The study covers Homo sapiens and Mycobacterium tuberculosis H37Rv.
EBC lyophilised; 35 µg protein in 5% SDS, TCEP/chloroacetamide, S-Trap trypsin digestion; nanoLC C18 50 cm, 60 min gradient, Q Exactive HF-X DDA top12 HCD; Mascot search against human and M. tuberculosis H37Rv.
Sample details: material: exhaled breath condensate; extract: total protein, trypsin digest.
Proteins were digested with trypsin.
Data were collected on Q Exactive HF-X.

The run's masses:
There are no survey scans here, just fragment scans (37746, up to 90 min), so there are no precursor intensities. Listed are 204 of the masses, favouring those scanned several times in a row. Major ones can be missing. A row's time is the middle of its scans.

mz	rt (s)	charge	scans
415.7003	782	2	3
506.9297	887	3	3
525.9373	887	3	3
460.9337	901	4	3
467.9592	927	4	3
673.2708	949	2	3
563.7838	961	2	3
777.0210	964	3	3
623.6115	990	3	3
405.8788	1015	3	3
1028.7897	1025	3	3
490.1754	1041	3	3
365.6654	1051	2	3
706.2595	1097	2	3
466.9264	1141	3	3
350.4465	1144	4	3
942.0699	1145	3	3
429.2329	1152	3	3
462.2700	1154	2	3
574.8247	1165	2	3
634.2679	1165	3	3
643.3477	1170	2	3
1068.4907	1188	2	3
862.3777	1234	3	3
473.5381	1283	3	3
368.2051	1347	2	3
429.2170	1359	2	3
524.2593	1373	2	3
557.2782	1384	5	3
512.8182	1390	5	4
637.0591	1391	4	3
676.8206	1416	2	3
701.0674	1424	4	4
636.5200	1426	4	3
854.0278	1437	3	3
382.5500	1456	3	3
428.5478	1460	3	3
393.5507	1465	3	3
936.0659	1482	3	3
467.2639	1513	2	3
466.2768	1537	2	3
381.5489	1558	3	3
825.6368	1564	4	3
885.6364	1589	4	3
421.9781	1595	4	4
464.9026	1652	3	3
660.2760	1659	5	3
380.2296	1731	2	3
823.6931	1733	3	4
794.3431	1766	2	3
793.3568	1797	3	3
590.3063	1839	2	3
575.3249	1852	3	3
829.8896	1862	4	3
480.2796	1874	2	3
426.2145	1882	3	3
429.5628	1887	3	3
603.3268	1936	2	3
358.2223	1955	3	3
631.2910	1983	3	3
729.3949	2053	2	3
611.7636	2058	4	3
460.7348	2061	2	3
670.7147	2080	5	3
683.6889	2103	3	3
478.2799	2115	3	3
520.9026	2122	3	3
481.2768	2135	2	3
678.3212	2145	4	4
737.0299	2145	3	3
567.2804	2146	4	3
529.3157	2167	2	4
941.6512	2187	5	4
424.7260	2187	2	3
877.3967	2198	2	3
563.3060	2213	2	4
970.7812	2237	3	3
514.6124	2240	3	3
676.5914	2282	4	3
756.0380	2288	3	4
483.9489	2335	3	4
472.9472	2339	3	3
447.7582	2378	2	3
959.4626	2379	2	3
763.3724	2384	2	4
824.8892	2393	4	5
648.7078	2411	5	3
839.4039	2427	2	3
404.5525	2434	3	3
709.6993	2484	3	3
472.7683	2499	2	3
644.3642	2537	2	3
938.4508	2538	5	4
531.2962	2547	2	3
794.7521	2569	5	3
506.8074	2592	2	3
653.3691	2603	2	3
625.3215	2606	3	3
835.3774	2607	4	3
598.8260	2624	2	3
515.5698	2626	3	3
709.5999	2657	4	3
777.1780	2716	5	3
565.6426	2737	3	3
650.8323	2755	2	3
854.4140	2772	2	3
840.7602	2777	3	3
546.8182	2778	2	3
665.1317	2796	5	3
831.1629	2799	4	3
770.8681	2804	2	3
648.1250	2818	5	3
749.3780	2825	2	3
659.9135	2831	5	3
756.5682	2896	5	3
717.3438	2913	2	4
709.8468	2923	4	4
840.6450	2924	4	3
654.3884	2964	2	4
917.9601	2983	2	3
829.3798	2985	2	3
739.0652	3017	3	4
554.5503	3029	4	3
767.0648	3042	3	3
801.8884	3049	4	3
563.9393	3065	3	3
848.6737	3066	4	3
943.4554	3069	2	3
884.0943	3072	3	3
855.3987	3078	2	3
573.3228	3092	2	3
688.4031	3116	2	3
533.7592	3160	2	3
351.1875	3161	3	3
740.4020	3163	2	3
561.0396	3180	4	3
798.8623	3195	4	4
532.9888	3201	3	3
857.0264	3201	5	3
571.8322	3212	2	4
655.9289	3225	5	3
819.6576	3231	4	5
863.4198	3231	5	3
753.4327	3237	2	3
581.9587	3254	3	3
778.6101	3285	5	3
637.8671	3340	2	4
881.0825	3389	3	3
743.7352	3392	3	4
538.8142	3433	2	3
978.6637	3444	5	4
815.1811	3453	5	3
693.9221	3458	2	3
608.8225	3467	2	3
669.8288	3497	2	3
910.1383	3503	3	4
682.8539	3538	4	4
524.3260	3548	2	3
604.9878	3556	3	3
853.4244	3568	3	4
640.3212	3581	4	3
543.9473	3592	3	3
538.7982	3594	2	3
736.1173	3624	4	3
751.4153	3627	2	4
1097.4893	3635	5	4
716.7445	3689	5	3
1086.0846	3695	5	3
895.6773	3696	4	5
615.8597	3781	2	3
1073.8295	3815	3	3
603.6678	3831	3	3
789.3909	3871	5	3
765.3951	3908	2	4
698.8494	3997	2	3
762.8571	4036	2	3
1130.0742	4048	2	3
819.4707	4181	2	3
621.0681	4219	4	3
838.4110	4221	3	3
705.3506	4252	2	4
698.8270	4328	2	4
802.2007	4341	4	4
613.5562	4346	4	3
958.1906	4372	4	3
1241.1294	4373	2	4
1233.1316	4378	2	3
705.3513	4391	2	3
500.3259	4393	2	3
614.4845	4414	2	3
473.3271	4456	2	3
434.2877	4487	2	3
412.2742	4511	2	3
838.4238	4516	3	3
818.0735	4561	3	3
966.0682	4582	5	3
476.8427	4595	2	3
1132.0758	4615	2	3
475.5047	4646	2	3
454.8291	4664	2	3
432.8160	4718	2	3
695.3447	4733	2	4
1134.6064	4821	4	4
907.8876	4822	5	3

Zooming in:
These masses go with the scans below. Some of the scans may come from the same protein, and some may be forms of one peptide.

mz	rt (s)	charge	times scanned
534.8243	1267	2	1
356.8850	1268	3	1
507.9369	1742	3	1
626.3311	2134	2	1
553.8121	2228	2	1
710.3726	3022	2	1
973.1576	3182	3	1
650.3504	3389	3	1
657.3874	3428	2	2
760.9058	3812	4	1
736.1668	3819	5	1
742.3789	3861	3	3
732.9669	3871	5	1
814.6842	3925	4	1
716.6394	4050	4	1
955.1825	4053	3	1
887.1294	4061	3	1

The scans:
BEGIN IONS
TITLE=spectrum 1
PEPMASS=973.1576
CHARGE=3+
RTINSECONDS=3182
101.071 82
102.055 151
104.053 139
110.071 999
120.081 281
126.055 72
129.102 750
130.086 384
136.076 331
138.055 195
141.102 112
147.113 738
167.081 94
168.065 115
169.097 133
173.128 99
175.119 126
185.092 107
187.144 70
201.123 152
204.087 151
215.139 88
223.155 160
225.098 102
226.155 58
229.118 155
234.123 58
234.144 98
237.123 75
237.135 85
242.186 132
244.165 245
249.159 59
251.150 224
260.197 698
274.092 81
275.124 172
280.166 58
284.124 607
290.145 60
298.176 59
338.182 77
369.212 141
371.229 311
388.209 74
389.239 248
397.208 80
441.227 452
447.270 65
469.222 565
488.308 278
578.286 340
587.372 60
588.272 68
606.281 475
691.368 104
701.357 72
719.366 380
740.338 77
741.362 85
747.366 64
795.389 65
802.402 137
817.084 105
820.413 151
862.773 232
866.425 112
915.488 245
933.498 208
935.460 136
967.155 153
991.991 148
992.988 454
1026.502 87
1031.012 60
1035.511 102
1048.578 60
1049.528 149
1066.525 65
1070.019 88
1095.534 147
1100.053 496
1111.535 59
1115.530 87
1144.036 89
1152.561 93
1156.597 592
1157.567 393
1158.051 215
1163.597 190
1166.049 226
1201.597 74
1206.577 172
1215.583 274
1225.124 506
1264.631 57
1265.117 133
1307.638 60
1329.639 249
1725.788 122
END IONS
Sequence: MSLHHLTIPYFRDEELSC(cam)TVVELK - almost certain, 99%
Marked peaks: 110.071: immonium H, 129.102: y1-H2O, 147.113: y1, 260.197: y2, 1156.597: y19(2+), 469.222: b4, 1225.124: y20(2+), 1100.053: y18(2+), 606.281: b5, 992.988: y16(2+), 441.227: a4, 130.086: y1-NH3, 719.366: b6, 578.286: a5, 136.076: immonium Y, 371.229: y3-H2O, 120.081: immonium F, 488.308: y4, 1215.583: b20(2+), 1329.639: b22(2+), 389.239: y3, 915.488: b8-H2O, 862.773: y21(3+), 1166.049: b19(2+), 251.150: internal LH, 933.498: b8, 275.124: internal HH, 1206.577: b20-H2O(2+), 223.155: internal LH-CO, 229.118: internal VE, 967.155: p-H2O(3+), 201.123: internal SL, 102.055: immonium E, 820.413: b7, 1049.528: y17(2+), 991.991: b16(2+), 104.053: immonium M, 802.402: b7-H2O, 935.460: b15(2+), 1265.117: b21(2+), 242.186: y2-H2O, 691.368: a6, 1035.511: b17(2+), 173.128: internal SL-CO, 215.139: internal LT, 1026.502: b17-H2O(2+), 1115.530: b18(2+), 338.182: internal SLH, 388.209: internal LHH, 701.357: b6-H2O, 187.144: internal LT-CO, 588.272: b5-H2O, 587.372: y5, 1048.578: y9

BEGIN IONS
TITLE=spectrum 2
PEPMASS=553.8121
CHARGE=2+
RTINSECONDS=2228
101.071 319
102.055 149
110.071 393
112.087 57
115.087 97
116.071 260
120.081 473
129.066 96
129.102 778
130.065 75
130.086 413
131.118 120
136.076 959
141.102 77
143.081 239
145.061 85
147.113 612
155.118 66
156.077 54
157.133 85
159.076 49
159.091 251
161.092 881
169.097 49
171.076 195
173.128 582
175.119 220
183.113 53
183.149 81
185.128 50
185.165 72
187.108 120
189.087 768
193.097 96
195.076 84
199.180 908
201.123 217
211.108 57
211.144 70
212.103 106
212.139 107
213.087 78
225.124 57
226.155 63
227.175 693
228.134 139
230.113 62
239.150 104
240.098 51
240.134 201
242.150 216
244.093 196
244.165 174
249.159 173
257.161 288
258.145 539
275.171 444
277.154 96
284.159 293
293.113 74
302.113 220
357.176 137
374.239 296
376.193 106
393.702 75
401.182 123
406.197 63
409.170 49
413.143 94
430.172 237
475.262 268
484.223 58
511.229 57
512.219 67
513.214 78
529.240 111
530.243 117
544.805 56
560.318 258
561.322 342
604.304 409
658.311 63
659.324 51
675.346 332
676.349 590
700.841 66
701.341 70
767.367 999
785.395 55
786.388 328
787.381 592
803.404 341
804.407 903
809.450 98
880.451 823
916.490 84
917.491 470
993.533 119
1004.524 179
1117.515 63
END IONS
Sequence: LLIYEVSNR - almost certain, 99%
Marked peaks: 767.367: y6, 136.076: immonium Y, 199.180: a2, 880.451: y7, 227.175: b2, 604.304: y5, 475.262: y4, 175.119: y1, 102.055: immonium E, 993.533: y8, 376.193: y3, 406.197: internal IYE, 112.087: immonium R-NH3, 544.805: p-H2O(2+)

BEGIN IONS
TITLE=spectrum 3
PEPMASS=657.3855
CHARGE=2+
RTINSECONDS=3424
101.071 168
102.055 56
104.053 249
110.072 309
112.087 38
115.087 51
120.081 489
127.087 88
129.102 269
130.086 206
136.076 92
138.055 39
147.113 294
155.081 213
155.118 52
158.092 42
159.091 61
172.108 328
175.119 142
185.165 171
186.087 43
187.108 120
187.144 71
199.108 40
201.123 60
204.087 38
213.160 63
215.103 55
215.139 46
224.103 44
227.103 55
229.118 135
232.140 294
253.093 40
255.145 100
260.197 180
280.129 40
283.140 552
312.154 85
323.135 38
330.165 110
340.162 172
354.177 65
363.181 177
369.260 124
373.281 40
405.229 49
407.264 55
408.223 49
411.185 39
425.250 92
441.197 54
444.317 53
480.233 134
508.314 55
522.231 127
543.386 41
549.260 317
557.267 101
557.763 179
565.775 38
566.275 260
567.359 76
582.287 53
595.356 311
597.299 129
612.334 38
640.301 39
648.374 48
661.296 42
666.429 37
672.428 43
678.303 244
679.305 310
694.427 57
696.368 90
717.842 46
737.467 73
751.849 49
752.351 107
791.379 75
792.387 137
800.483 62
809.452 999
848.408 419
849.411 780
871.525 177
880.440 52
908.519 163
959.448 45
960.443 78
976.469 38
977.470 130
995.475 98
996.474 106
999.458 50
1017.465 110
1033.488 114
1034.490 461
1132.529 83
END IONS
Sequence: LDTLAQEVALLK - highly likely, 90%
Marked peaks: 147.113: y1, 129.102: y1-H2O, 130.086: y1-NH3, 260.197: y2, 871.525: y8, 101.071: immonium Q, 229.118: b2, 330.165: b3, 312.154: b3-H2O, 800.483: y7, 201.123: a2, 102.055: immonium E, 444.317: y4, 672.428: y6, 543.386: y5, 373.281: y3

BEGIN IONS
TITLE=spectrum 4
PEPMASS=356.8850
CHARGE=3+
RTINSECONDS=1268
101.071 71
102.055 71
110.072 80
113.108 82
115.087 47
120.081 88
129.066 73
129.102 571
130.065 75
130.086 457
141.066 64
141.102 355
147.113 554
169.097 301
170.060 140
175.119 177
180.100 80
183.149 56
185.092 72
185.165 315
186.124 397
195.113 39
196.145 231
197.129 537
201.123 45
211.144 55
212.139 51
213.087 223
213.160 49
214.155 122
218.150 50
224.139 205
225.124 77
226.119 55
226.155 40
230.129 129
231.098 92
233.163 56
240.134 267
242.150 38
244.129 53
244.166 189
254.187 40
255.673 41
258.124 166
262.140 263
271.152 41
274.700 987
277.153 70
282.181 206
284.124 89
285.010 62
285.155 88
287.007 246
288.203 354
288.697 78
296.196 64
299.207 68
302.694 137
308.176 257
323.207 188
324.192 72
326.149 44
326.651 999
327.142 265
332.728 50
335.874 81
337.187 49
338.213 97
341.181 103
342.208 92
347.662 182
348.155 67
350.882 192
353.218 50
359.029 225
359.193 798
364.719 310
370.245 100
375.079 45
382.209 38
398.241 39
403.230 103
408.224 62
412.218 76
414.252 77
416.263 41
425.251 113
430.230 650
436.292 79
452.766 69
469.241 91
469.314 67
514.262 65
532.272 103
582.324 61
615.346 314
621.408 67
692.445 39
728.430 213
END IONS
Sequence: QLVLK(cam)APDK - highly likely, 90%
Marked peaks: 359.193: y3, 430.230: y4, 129.102: y1-H2O, 147.113: y1, 130.086: y1-NH3, 615.346: y5, 364.719: y6(2+), 262.140: y2, 308.176: y5(2+), 728.430: y6, 224.139: b2-H2O, 350.882: p-H2O(3+), 323.207: b3-H2O, 214.155: a2, 341.181: y3-H2O, 370.245: internal LK(cam)A, 469.241: internal K(cam)APD, 284.124: internal APD, 180.100: y3(2+), 436.292: b4-H2O, 225.124: b2-NH3, 414.252: y7(2+), 412.218: y4-H2O, 324.192: b3-NH3, 101.071: a1, 452.766: b8-H2O(2+), 469.314: internal VLK(cam)A, 621.408: b5-H2O, 244.129: y2-H2O, 692.445: b6-H2O, 242.150: b2

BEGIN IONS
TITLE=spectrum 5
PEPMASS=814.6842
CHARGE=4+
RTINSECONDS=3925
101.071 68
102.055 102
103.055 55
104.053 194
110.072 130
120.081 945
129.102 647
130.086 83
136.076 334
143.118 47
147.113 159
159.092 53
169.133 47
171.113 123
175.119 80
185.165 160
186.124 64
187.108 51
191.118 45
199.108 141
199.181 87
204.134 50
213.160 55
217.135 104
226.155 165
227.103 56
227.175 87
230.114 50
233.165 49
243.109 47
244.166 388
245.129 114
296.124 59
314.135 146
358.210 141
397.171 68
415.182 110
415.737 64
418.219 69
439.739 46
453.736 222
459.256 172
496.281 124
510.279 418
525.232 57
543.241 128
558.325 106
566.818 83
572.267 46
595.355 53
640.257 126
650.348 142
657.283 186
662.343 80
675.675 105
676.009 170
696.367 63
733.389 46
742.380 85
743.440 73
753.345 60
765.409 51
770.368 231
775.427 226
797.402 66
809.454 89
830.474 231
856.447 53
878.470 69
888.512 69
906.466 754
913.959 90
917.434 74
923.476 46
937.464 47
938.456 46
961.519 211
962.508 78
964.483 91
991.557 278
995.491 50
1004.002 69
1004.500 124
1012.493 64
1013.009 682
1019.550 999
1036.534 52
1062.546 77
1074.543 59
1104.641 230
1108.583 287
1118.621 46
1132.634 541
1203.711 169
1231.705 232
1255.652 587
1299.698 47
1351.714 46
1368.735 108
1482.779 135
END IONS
Sequence: FNRPFLMIIVPTDTQNIFFMSK(cam)VTNPK - highly likely, 90%
Marked peaks: 1019.550: b8, 120.081: immonium F, 906.466: b7, 1013.009: y17(2+), 129.102: y1-H2O, 1255.652: y10, 1132.634: b9, 510.279: b8(2+), 244.166: y2, 1108.583: y9, 991.557: a8, 1231.705: b10, 830.474: y7, 1104.641: a9, 775.427: b6, 453.736: b7(2+), 961.519: y8, 104.053: immonium M, 657.283: internal PTDTQN, 459.256: y4, 676.009: y17(3+) 13C, 1203.711: a10, 226.155: y2-H2O, 185.165: internal IV-CO, 147.113: y1, 314.135: internal PTD, 199.108: internal PT, 358.210: y3, 1482.779: y12, 543.241: internal PTDTQ, 1004.500: y17-NH3(2+), 171.113: internal PT-CO, 245.129: internal PF, 415.182: internal PTDT, 1368.735: y11, 558.325: y5, 675.675: y17(3+), 217.135: internal PF-CO, 964.483: y16(2+), 913.959: y15(2+), 199.181: internal II-CO, 227.175: internal II, 130.086: y1-NH3, 566.818: b9(2+), 662.343: b5, 1062.546: y18(2+), 743.440: y6, 878.470: b15-H2O(2+), 418.219: b3, 1004.002: y17-H2O(2+), 101.071: immonium Q, 797.402: y13-NH3(2+), 415.737: y7(2+), 296.124: internal PTD-H2O, 213.160: internal IV, 856.447: y14(2+), 230.114: internal TQ, 243.109: internal QN, 1351.714: y11-NH3

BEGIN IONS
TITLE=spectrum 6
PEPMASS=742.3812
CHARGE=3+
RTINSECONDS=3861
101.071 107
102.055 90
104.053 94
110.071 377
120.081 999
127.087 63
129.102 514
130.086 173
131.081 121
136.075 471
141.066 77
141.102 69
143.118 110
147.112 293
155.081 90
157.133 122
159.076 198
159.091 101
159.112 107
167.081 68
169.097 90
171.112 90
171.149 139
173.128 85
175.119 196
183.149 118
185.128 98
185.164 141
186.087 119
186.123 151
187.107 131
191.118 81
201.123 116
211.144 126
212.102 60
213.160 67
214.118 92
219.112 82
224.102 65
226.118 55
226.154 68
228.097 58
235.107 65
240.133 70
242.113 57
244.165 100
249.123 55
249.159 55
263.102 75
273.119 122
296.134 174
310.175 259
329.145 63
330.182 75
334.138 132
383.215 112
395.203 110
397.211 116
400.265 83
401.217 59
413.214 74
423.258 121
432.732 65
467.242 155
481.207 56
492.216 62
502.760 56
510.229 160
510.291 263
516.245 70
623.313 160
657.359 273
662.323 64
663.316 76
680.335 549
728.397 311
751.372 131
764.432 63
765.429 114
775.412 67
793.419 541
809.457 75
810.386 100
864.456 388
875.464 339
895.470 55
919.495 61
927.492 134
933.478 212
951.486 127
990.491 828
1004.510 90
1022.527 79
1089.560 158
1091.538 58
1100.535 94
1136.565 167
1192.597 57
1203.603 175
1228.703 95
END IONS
Sequence: GTHVDLGLASANVDFAFSLYK - almost certain, 99%
Marked peaks: 120.081: immonium F, 990.491: y8, 680.335: b7, 793.419: b8, 129.102: y1-H2O, 136.075: immonium Y, 864.456: b9, 110.071: immonium H, 875.464: y7, 728.397: y6, 147.112: y1, 657.359: y5, 510.291: y4, 310.175: y2, 933.478: b10-H2O, 159.076: b2, 1203.603: y10, 296.134: b3, 130.086: y1-NH3, 1136.565: b12, 623.313: b6, 510.229: b5, 1089.560: y9, 467.242: b10-H2O(2+), 186.123: internal NV-CO, 334.138: internal DFA, 951.486: b10, 273.119: internal SAN, 157.133: internal LA-CO, 423.258: y3, 131.081: a2, 186.087: internal AN, 397.211: b8(2+), 201.123: internal SL, 765.429: a8, 395.203: b4, 143.118: internal LG-CO, 185.128: internal LA, 214.118: internal NV, 1004.510: b11-H2O, 171.112: internal LG, 173.128: internal SL-CO, 219.112: internal FA, 191.118: internal FA-CO, 1022.527: b11, 141.066: b2-H2O, 263.102: internal DF, 775.412: b8-H2O, 432.732: b9(2+), 235.107: internal FS, 662.323: b7-H2O, 329.145: internal NVD, 492.216: b5-H2O, 481.207: internal DFAF, 502.760: b11-H2O(2+)

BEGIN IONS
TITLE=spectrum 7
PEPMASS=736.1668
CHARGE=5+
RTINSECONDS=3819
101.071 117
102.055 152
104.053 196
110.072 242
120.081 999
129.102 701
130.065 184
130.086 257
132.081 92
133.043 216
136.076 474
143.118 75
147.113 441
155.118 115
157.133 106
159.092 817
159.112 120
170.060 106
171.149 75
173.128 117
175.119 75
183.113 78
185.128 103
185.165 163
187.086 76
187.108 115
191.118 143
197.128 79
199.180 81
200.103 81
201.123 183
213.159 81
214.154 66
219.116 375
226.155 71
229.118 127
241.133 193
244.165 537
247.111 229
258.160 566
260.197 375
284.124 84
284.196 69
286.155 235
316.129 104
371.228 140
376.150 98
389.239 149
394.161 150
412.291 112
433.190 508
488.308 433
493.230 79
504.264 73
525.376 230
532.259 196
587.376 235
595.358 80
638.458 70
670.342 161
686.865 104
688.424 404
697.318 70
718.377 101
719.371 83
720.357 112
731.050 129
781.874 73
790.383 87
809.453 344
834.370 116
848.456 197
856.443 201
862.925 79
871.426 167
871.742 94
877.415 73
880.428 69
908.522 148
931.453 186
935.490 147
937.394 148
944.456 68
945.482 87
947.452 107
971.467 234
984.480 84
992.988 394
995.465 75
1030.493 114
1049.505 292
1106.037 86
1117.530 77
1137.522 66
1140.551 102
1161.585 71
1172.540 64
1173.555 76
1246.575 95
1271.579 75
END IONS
Against scan 1, the neutral mass is about 759.35 Da heavier. Recurring here: scan 1's y1, y2, y3, y4, y5 and y16(2+).
Sequence: WVM(ox)VPMMSLHHLTIPYFRDEELSC(cam)TVVELK - almost certain, 99%
Marked peaks: 120.081: immonium F, 159.092: immonium W, 129.102: y1-H2O, 258.160: a2, 433.190: b3, 136.076: immonium Y, 147.113: y1, 488.308: y4, 688.424: y6, 992.988: y16(2+), 219.116: internal VM(ox)-CO, 260.197: y2, 130.086: y1-NH3, 110.072: immonium H, 587.376: y5, 286.155: b2, 247.111: internal VM(ox), 133.043: immonium C(cam), 848.456: y7, 532.259: b4, 104.053: immonium M, 201.123: internal SL, 102.055: immonium E, 389.239: y3, 935.490: y8, 371.228: y3-H2O, 229.118: internal VE, 173.128: internal SL-CO, 790.383: b13(2+), 984.480: y16-NH3(2+), 197.128: internal VP, 862.925: y14(2+), 183.113: internal SL-H2O, 504.264: a4, 697.318: internal PMMSLH, 944.456: y15(2+)

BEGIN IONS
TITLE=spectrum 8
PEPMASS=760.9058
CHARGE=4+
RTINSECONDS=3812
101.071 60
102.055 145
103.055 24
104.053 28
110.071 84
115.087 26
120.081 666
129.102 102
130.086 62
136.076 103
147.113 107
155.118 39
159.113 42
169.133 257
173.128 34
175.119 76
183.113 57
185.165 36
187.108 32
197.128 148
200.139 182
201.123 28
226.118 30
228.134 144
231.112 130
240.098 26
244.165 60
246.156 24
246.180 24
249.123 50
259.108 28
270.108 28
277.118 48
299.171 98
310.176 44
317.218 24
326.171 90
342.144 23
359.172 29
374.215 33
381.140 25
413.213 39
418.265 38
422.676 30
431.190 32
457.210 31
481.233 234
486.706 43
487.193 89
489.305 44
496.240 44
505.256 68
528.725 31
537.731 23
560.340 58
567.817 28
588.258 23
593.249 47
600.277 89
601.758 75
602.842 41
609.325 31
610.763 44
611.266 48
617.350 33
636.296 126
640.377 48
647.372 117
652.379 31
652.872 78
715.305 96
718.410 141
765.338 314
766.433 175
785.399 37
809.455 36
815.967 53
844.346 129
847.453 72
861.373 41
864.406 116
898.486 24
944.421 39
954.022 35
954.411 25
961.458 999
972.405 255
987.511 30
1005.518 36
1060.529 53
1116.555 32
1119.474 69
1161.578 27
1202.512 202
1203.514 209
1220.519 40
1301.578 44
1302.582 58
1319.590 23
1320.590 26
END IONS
Sequence: NLAVSQVVHK(cam)AVLDVFEEGTEASAATAVK - about even, 55%; else NLAVSQVVH(cam)KAVLDVFEEGTEASAATAVK - less likely, 15%
The fragments leave the site open.
Marked peaks (first sequence): 120.081: immonium F, 200.139: a2, 766.433: b14(2+), 102.055: immonium E, 228.134: b2, 718.410: y8, 647.372: y7, 147.113: y1, 129.102: y1-H2O, 299.171: b3, 110.071: immonium H, 847.453: y9, 130.086: y1-NH3, 101.071: immonium Q, 560.340: y6, 815.967: b15(2+), 489.305: y5, 159.113: y3(2+), 602.842: b11(2+), 418.265: y4, 1005.518: y11, 954.022: b17(2+), 1116.555: y12-H2O, 652.379: b12(2+), 987.511: y11-H2O, 201.123: y4-NH3(2+), 317.218: y3, 246.180: y2

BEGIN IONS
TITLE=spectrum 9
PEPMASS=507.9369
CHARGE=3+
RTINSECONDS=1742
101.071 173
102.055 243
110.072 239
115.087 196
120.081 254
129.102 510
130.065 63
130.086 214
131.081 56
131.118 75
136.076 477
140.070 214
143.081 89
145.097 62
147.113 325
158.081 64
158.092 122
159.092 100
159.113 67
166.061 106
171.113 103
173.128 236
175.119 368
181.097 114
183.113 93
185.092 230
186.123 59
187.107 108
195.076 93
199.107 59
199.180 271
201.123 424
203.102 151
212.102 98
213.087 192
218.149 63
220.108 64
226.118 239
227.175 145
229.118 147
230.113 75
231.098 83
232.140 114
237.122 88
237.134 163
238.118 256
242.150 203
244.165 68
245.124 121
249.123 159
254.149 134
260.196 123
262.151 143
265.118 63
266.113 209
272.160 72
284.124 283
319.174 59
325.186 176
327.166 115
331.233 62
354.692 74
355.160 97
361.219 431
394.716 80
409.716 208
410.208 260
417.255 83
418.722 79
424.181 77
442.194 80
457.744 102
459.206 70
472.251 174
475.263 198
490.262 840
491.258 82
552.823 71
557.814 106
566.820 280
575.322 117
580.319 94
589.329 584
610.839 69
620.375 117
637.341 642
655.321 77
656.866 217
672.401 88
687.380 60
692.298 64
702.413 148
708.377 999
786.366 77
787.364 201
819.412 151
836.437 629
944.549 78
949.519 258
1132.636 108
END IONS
Sequence: ETAASLLQAGYK(cam)GR - highly likely, 90%
Marked peaks: 708.377: y6, 637.341: y5, 836.437: y7, 136.076: immonium Y, 175.119: y1, 284.124: b3-H2O, 410.208: y7-NH3(2+), 949.519: y8, 102.055: a1, 475.263: y8(2+), 213.087: b2-H2O, 101.071: immonium Q, 203.102: a2, 819.412: y7-NH3, 254.149: internal ASL-H2O, 158.092: y1-NH3, 575.322: y10(2+), 232.140: y2, 212.102: internal AAS-H2O, 355.160: b4-H2O, 580.319: y4, 417.255: y3, 231.098: b2, 442.194: b5-H2O, 418.722: y7(2+), 230.113: internal AAS, 354.692: y6(2+), 272.160: internal ASL, 610.839: y11(2+), 319.174: y5(2+)

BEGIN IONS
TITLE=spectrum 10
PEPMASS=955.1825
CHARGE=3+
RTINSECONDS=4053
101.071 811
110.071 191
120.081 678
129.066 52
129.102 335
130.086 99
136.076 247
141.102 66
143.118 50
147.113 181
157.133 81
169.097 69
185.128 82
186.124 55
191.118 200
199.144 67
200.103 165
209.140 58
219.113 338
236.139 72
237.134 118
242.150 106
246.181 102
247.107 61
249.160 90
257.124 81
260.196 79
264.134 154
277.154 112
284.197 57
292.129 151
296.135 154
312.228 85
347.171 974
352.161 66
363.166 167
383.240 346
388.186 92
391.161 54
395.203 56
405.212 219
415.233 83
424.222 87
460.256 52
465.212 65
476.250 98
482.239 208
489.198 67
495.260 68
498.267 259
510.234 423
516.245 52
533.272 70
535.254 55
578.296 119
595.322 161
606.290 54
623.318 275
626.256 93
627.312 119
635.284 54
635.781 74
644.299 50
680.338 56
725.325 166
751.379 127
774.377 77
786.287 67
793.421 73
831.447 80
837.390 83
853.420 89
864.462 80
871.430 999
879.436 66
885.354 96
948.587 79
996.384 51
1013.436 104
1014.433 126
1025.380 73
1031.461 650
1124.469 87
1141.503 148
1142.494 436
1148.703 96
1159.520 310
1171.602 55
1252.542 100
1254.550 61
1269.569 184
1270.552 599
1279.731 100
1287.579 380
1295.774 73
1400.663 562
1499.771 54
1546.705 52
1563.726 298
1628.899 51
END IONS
Compared with scan 6, the neutral mass is about 638.40 Da heavier. Recurring here: scan 6's b3, b4, b5, b6, b7, b8, b9 and y1. Shifted by that mass: that scan's y2 to 948.587 (y7 here), y4 to 1148.703 (y9 here), y5 to 1295.774 (y10 here), y8 to 1628.899 (y13 here).
Sequence: GTHVDLGLASANVDFAFSLYK(cam)QLVLK - more likely than not, 70%
Marked peaks: 101.071: immonium Q, 120.081: immonium F, 510.234: b5, 129.102: y1-H2O, 623.318: b6, 136.076: immonium Y, 482.239: a5, 110.071: immonium H, 147.113: y1, 595.322: a6, 296.135: b3, 130.086: y1-NH3, 476.250: b10(2+), 1148.703: y9, 864.462: b9, 260.196: y2, 948.587: y7, 793.421: b8, 1295.774: y10, 395.203: b4, 680.338: b7, 1628.899: y13

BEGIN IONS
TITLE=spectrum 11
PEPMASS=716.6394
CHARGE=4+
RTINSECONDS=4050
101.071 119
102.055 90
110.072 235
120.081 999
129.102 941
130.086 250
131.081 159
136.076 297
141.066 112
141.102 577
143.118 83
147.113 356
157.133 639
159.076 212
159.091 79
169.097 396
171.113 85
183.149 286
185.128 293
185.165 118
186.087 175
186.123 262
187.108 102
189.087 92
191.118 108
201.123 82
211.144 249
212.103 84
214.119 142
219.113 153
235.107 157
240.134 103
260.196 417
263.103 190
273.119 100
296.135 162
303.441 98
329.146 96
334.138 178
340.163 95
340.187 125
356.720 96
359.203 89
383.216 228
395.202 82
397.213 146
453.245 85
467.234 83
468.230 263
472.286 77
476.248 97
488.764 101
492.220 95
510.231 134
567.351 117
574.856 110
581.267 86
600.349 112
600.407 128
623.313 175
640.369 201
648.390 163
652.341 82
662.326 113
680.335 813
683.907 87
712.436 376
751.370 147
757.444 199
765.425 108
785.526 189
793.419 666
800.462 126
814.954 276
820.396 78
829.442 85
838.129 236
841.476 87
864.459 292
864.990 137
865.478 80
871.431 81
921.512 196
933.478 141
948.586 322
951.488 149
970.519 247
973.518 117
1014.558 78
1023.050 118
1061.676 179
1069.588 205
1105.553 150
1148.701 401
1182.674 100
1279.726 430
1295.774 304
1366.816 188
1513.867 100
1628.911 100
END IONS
Relative to scan 6, this peptide measures about 638.41 Da heavier. Recurring here: scan 6's b5, b6, b7, b8, b8(2+), b9, b10 and y1. Shifted by that mass: that scan's y2 to 948.586 (y7 here), y3 to 1061.676 (y8 here), y4 to 1148.701 (y9 here), y5 to 1295.774 (y10 here), y6 to 1366.816 (y11 here).
Sequence: GTHVDLGLASANVDFAFSLYK(cam)QLVLK - highly likely, 90%
Marked peaks: 120.081: immonium F, 129.102: y1-H2O, 680.335: b7, 793.419: b8, 157.133: internal LA-CO, 260.196: y2, 1148.701: y9, 147.113: y1, 948.586: y7, 1295.774: y10, 136.076: immonium Y, 185.128: internal LA, 864.459: b9, 814.954: y13(2+), 186.123: internal NV-CO, 130.086: y1-NH3, 110.072: immonium H, 159.076: b2, 757.444: y12(2+), 921.512: y15(2+), 263.103: internal DF, 785.526: y6, 1366.816: y11, 1061.676: y8, 334.138: internal DFA, 186.087: internal AN, 623.313: b6, 648.390: y10(2+), 296.135: b3, 131.081: a2, 235.107: internal FS, 219.113: internal FA, 951.488: b10, 397.213: b8(2+), 214.119: internal NV, 933.478: b10-H2O, 510.231: b5, 600.407: y5, 101.071: immonium Q, 662.326: b7-H2O, 141.066: b2-H2O, 574.856: y9(2+), 191.118: internal FA-CO, 765.425: a8, 1513.867: y12, 1628.911: y13, 273.119: internal SAN, 476.248: b10(2+), 329.146: internal NVD, 492.220: b5-H2O, 683.907: y11(2+), 171.113: internal LG, 143.118: internal LG-CO, 201.123: internal SL, 395.202: b4, 652.341: a7

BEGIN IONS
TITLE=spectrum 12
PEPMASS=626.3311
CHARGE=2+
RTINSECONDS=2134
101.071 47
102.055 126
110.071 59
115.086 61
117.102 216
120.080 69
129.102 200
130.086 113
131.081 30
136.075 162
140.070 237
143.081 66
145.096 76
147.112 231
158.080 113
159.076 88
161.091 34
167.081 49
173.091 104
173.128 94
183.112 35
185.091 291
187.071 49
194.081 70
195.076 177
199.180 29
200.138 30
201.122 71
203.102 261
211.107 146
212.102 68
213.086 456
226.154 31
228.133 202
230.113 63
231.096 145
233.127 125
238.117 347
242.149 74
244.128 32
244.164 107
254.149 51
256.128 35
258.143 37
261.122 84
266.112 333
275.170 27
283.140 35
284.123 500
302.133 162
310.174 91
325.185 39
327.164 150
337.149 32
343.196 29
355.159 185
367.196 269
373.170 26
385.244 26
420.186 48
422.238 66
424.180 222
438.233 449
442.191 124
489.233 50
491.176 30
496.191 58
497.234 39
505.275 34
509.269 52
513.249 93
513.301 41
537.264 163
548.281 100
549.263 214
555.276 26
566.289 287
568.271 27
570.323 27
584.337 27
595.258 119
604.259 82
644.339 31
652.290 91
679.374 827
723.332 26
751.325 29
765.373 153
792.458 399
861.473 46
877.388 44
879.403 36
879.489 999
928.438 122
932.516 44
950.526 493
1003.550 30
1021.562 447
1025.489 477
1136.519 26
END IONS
Against scan 9, this peptide measures about 270.14 Da lighter. The peaks in common include that scan's b2. Moved by the same mass: that scan's y3 to 147.112 (y1 here), y4 to 310.174 (y2 here), y5 to 367.196 (y3 here), y6 to 438.233 (y4 here), y7 to 566.289 (y5 here).
Sequence: ETAASLLQAGYK - almost certain, 99%
Marked peaks: 879.489: y8, 679.374: y6, 284.123: b3-H2O, 950.526: y9, 213.086: b2-H2O, 438.233: y4, 1021.562: y10, 792.458: y7, 566.289: y5, 367.196: y3, 203.102: a2, 147.112: y1, 549.263: y5-NH3, 129.102: y1-H2O, 355.159: b4-H2O, 302.133: b3, 136.075: immonium Y, 231.096: b2, 102.055: a1, 442.191: b5-H2O, 130.086: y1-NH3, 173.091: internal TA, 173.128: internal SL-CO, 310.174: y2, 159.076: internal AS, 145.096: internal TA-CO, 242.149: internal LQ, 201.122: internal SL, 212.102: internal AAS-H2O, 143.081: internal AA, 230.113: internal AAS, 115.086: internal AA-CO, 420.186: internal QAGY, 101.071: immonium Q, 861.473: y8-H2O, 932.516: y9-H2O, 183.112: internal SL-H2O, 244.128: internal TAA, 131.081: internal AS-CO, 1003.550: y10-H2O, 343.196: internal AASL, 555.276: b6-H2O, 385.244: internal ASLL, 373.170: b4

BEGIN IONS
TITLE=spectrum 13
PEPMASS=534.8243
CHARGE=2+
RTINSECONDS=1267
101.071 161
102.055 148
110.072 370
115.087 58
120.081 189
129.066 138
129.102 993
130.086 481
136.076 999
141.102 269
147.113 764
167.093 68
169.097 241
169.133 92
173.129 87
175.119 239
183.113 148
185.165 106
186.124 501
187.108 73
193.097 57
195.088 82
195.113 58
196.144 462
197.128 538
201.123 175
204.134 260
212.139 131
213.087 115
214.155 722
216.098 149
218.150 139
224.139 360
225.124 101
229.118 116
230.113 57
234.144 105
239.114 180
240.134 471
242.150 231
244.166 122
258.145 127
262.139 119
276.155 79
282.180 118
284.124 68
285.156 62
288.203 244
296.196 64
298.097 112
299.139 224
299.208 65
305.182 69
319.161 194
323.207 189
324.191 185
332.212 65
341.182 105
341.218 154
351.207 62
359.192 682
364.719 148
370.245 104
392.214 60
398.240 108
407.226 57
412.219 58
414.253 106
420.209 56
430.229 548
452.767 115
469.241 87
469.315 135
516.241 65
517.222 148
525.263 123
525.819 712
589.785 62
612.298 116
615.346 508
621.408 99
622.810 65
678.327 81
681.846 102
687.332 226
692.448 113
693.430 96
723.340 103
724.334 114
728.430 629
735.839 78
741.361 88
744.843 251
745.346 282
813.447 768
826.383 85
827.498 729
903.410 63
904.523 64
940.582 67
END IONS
The same neutral mass as scan 4, at another charge and at about the same time. Recurring here: scan 4's y1, y2, y3, y4, y5, y6, y6(2+) and y7(2+).
Sequence: QLVLK(cam)APDK - highly likely, 90%
Marked peaks: 129.102: y1-H2O, 147.113: y1, 827.498: y7, 214.155: a2, 525.819: p-H2O(2+), 359.192: y3, 728.430: y6, 430.229: y4, 615.346: y5, 130.086: y1-NH3, 224.139: b2-H2O, 242.150: b2, 323.207: b3-H2O, 324.191: b3-NH3, 101.071: a1, 341.218: b3, 364.719: y6(2+), 469.315: internal VLK(cam)A, 262.139: y2, 452.767: b8-H2O(2+), 692.448: b6-H2O, 414.253: y7(2+), 341.182: y3-H2O, 370.245: internal LK(cam)A, 225.124: b2-NH3, 621.408: b5-H2O, 693.430: b6-NH3, 469.241: internal K(cam)APD, 284.124: internal APD, 940.582: y8, 904.523: b8-H2O, 412.219: y4-H2O

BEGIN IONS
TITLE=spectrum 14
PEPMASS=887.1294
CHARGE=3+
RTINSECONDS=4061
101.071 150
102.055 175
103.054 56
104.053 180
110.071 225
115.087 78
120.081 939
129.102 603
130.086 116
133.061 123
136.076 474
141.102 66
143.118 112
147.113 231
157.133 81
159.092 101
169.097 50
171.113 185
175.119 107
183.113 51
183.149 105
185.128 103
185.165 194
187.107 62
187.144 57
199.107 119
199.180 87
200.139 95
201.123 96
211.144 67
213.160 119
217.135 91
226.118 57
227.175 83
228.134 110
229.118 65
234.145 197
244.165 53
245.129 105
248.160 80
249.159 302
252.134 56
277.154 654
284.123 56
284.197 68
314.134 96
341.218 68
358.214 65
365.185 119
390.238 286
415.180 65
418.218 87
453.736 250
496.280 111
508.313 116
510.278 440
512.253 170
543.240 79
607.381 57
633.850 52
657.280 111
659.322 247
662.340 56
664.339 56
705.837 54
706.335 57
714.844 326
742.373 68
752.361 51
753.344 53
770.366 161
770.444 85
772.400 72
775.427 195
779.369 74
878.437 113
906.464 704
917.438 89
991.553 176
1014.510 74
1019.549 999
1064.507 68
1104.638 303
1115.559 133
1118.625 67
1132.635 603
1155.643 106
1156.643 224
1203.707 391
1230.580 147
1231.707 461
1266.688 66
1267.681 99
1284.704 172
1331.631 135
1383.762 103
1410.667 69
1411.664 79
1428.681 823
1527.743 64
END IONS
Relative to scan 5, the neutral mass is about 596.34 Da lighter. Recurring here: that scan's b6, b7, b7(2+), b8, b8(2+), b9, b10 and y1. Moved by the same mass, divided by the ion's charge: that scan's y8 to 365.185 (y3 here), y9 to 512.253 (y4 here), y10 to 659.322 (y5 here), y11 to 772.400 (y6 here), y17(2+) to 714.844 (y12(2+) here).
Sequence: FNRPFLMIIVPTDTQNIFFMSK - almost certain, 99%
Marked peaks: 1019.549: b8, 120.081: immonium F, 1428.681: y12, 906.464: b7, 1132.635: b9, 129.102: y1-H2O, 1231.707: b10, 510.278: b8(2+), 1203.707: a10, 714.844: y12(2+), 1104.638: a9, 453.736: b7(2+), 659.322: y5, 147.113: y1, 234.145: y2, 775.427: b6, 185.165: internal IV-CO, 171.113: internal PT-CO, 104.053: immonium M, 991.553: a8, 512.253: y4, 101.071: immonium Q, 1230.580: y10, 1331.631: y11, 1115.559: y9, 213.160: internal IV, 199.107: internal PT, 365.185: y3, 130.086: y1-NH3, 657.280: internal PTDTQN, 228.134: internal NI, 245.129: internal PF, 314.134: internal PTD, 200.139: internal NI-CO, 217.135: internal PF-CO, 199.180: internal II-CO, 418.218: b3, 227.175: internal II, 543.240: internal PTDTQ, 1411.664: y12-NH3, 1014.510: y8, 772.400: y6, 1410.667: y12-H2O, 415.180: internal PTDT, 358.214: internal PFL, 1527.743: y13, 706.335: y12-NH3(2+), 662.340: b5, 705.837: y12-H2O(2+)

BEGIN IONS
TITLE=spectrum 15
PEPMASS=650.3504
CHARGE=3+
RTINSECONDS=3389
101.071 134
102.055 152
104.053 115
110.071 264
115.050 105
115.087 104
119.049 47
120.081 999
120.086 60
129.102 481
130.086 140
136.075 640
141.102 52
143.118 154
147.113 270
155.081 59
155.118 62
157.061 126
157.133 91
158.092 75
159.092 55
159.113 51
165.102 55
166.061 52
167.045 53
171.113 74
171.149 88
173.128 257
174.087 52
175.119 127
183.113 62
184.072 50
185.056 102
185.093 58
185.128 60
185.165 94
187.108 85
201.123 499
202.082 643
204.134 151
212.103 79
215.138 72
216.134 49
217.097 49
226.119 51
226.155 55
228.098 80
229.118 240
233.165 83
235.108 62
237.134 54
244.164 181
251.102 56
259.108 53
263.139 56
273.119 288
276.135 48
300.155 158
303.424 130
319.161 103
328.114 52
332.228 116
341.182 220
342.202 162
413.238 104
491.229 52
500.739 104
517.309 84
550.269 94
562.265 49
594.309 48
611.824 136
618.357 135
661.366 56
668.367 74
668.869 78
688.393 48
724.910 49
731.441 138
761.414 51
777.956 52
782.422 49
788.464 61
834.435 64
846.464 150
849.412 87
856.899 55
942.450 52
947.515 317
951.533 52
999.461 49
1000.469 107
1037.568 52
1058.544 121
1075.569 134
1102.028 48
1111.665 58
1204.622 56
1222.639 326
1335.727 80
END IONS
Sequence: SNALDIIFQTDLTGQK(cam)K - more likely than not, 75%
Marked peaks: 120.081: immonium F, 202.082: b2, 129.102: y1-H2O, 1222.639: y10, 947.515: y8, 273.119: b3, 147.113: y1, 342.202: internal LDI, 300.155: internal ALD, 846.464: y7, 130.086: y1-NH3, 731.441: y6, 611.824: y10(2+), 618.357: y5, 101.071: immonium Q, 1075.569: y9, 1058.544: y9-NH3, 332.228: y2, 413.238: internal ALDI, 185.056: b2-NH3, 517.309: y4, 1335.727: y11, 668.869: y11(2+) 13C, 668.367: y11(2+), 1204.622: y10-H2O, 174.087: a2, 184.072: b2-H2O, 782.422: y13(2+), 724.910: y12(2+)

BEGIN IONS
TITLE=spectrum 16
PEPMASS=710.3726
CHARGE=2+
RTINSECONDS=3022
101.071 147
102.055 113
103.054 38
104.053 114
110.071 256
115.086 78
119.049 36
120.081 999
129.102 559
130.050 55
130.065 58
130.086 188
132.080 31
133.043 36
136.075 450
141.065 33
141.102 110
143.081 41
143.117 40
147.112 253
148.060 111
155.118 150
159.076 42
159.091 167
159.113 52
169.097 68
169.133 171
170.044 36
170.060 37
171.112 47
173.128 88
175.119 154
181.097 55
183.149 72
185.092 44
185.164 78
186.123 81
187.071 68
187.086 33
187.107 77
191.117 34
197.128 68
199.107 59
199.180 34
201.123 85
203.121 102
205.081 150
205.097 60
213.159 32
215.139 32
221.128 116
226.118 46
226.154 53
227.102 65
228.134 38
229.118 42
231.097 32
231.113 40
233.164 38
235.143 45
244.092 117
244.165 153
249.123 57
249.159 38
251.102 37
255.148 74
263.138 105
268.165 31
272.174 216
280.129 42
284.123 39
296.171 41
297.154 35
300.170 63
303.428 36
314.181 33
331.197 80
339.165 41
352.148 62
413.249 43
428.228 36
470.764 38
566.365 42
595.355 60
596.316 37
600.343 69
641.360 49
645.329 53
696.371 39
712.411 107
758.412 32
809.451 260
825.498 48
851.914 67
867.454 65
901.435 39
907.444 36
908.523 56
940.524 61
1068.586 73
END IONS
Sequence: WIQK(cam)VIDQFGE - about even, 40%
Marked peaks: 120.081: immonium F, 272.174: a2, 159.091: immonium W, 205.081: y2, 101.071: immonium Q, 102.055: immonium E, 148.060: y1, 712.411: b5, 1068.586: b8, 187.071: y2-H2O, 300.170: b2, 352.148: y3, 940.524: b7, 130.050: y1-H2O, 825.498: b6, 413.249: b6(2+), 470.764: b7(2+), 596.316: b4-NH3, 428.228: b3

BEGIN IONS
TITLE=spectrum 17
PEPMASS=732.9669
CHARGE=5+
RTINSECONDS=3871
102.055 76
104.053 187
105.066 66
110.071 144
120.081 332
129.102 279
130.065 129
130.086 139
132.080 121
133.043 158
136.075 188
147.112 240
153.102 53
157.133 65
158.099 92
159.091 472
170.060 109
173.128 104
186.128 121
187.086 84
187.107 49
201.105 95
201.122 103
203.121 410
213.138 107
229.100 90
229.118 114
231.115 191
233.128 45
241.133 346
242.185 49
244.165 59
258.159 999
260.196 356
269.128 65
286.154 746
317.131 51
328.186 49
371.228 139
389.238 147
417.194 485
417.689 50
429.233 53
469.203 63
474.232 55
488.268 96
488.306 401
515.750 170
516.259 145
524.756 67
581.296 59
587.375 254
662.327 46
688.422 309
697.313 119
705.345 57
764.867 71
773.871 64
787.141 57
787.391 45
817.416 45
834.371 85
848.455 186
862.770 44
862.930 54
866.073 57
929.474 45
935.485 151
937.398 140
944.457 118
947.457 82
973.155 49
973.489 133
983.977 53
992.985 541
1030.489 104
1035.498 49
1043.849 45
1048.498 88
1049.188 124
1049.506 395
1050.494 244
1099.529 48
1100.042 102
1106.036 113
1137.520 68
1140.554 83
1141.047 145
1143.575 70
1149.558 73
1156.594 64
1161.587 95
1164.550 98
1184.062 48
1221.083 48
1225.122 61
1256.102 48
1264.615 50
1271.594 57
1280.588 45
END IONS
Against scan 7, this peptide measures about 16.00 Da lighter. The peaks in common include scan 7's y4, y5, y6, y7, y8, y14(2+), y15(2+) and y16(2+). Shifted by that mass: that scan's b3 to 417.194, b4 to 516.259.
Sequence: WVMVPMMSLHHLTIPYFRDEELSC(cam)TVVELK - almost certain, 99%
Marked peaks: 258.159: a2, 286.154: b2, 992.985: y16(2+), 417.194: b3, 159.091: immonium W, 203.121: internal VM-CO, 488.306: y4, 260.196: y2, 120.081: immonium F, 688.422: y6, 129.102: y1-H2O, 587.375: y5, 147.112: y1, 231.115: internal VM, 136.075: immonium Y, 104.053: immonium M, 848.455: y7, 133.043: immonium C(cam), 935.485: y8, 389.238: y3, 516.259: b4, 110.071: immonium H, 130.086: y1-NH3, 371.228: y3-H2O, 973.489: y24(3+) 13C, 1049.188: y26(3+), 697.313: internal PMMSLH, 944.457: y15(2+), 229.118: internal VE, 173.128: internal SL-CO, 201.122: internal SL, 1100.042: y18(2+), 488.268: a4, 201.105: internal PM-CO, 229.100: internal PM, 102.055: immonium E, 1156.594: y19(2+), 1225.122: y20(2+), 862.930: y14(2+), 429.233: internal TVVE, 983.977: y16-H2O(2+), 242.185: y2-H2O, 328.186: internal VVE, 973.155: y24(3+), 662.327: y16(3+), 929.474: y23(3+), 862.770: y21(3+)

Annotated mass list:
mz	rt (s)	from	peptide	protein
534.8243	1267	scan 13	QLVLK(cam)APDK	SERPINA3
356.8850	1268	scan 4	QLVLK(cam)APDK	SERPINA3
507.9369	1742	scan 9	ETAASLLQAGYK(cam)GR	F2
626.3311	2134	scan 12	ETAASLLQAGYK	F2
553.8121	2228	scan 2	LLIYEVSNR	IGKV2D-26 (or a close relative)
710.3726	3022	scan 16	WIQK(cam)VIDQFGE (only a guess)	F2, if the peptide is right
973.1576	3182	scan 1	MSLHHLTIPYFRDEELSC(cam)TVVELK	SERPINA3
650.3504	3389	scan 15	SNALDIIFQTDLTGQK(cam)K (uncertain)	C1S, if the peptide is right
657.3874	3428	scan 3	LDTLAQEVALLK	CLEC3B
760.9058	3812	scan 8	NLAVSQVVHK(cam)AVLDVFEEGTEASAATAVK (uncertain)	SERPINA3, if the peptide is right
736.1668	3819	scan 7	WVM(ox)VPMMSLHHLTIPYFRDEELSC(cam)TVVELK	SERPINA3
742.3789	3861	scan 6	GTHVDLGLASANVDFAFSLYK	SERPINA3
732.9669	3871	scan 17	WVMVPMMSLHHLTIPYFRDEELSC(cam)TVVELK	SERPINA3
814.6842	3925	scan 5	FNRPFLMIIVPTDTQNIFFMSK(cam)VTNPK	SERPINA3
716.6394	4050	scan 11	GTHVDLGLASANVDFAFSLYK(cam)QLVLK	SERPINA3
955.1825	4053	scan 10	GTHVDLGLASANVDFAFSLYK(cam)QLVLK (uncertain)	SERPINA3, if the peptide is right
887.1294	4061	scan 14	FNRPFLMIIVPTDTQNIFFMSK	SERPINA3

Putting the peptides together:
- Scans 1, 4, 5, 6, 7, 11, 13, 14 and 17: 7 peptides of Alpha-1-antichymotrypsin (SERPINA3, P01011). These scans cover residues 42-71, 238-267 and 395-421 of its 423 residues. Scans 8 and 10 may belong here too.
- Scans 9 and 12: 2 peptides of Prothrombin (F2, P00734). These scans cover residues 487-500 of its 622 residues. Scan 16 may belong here too.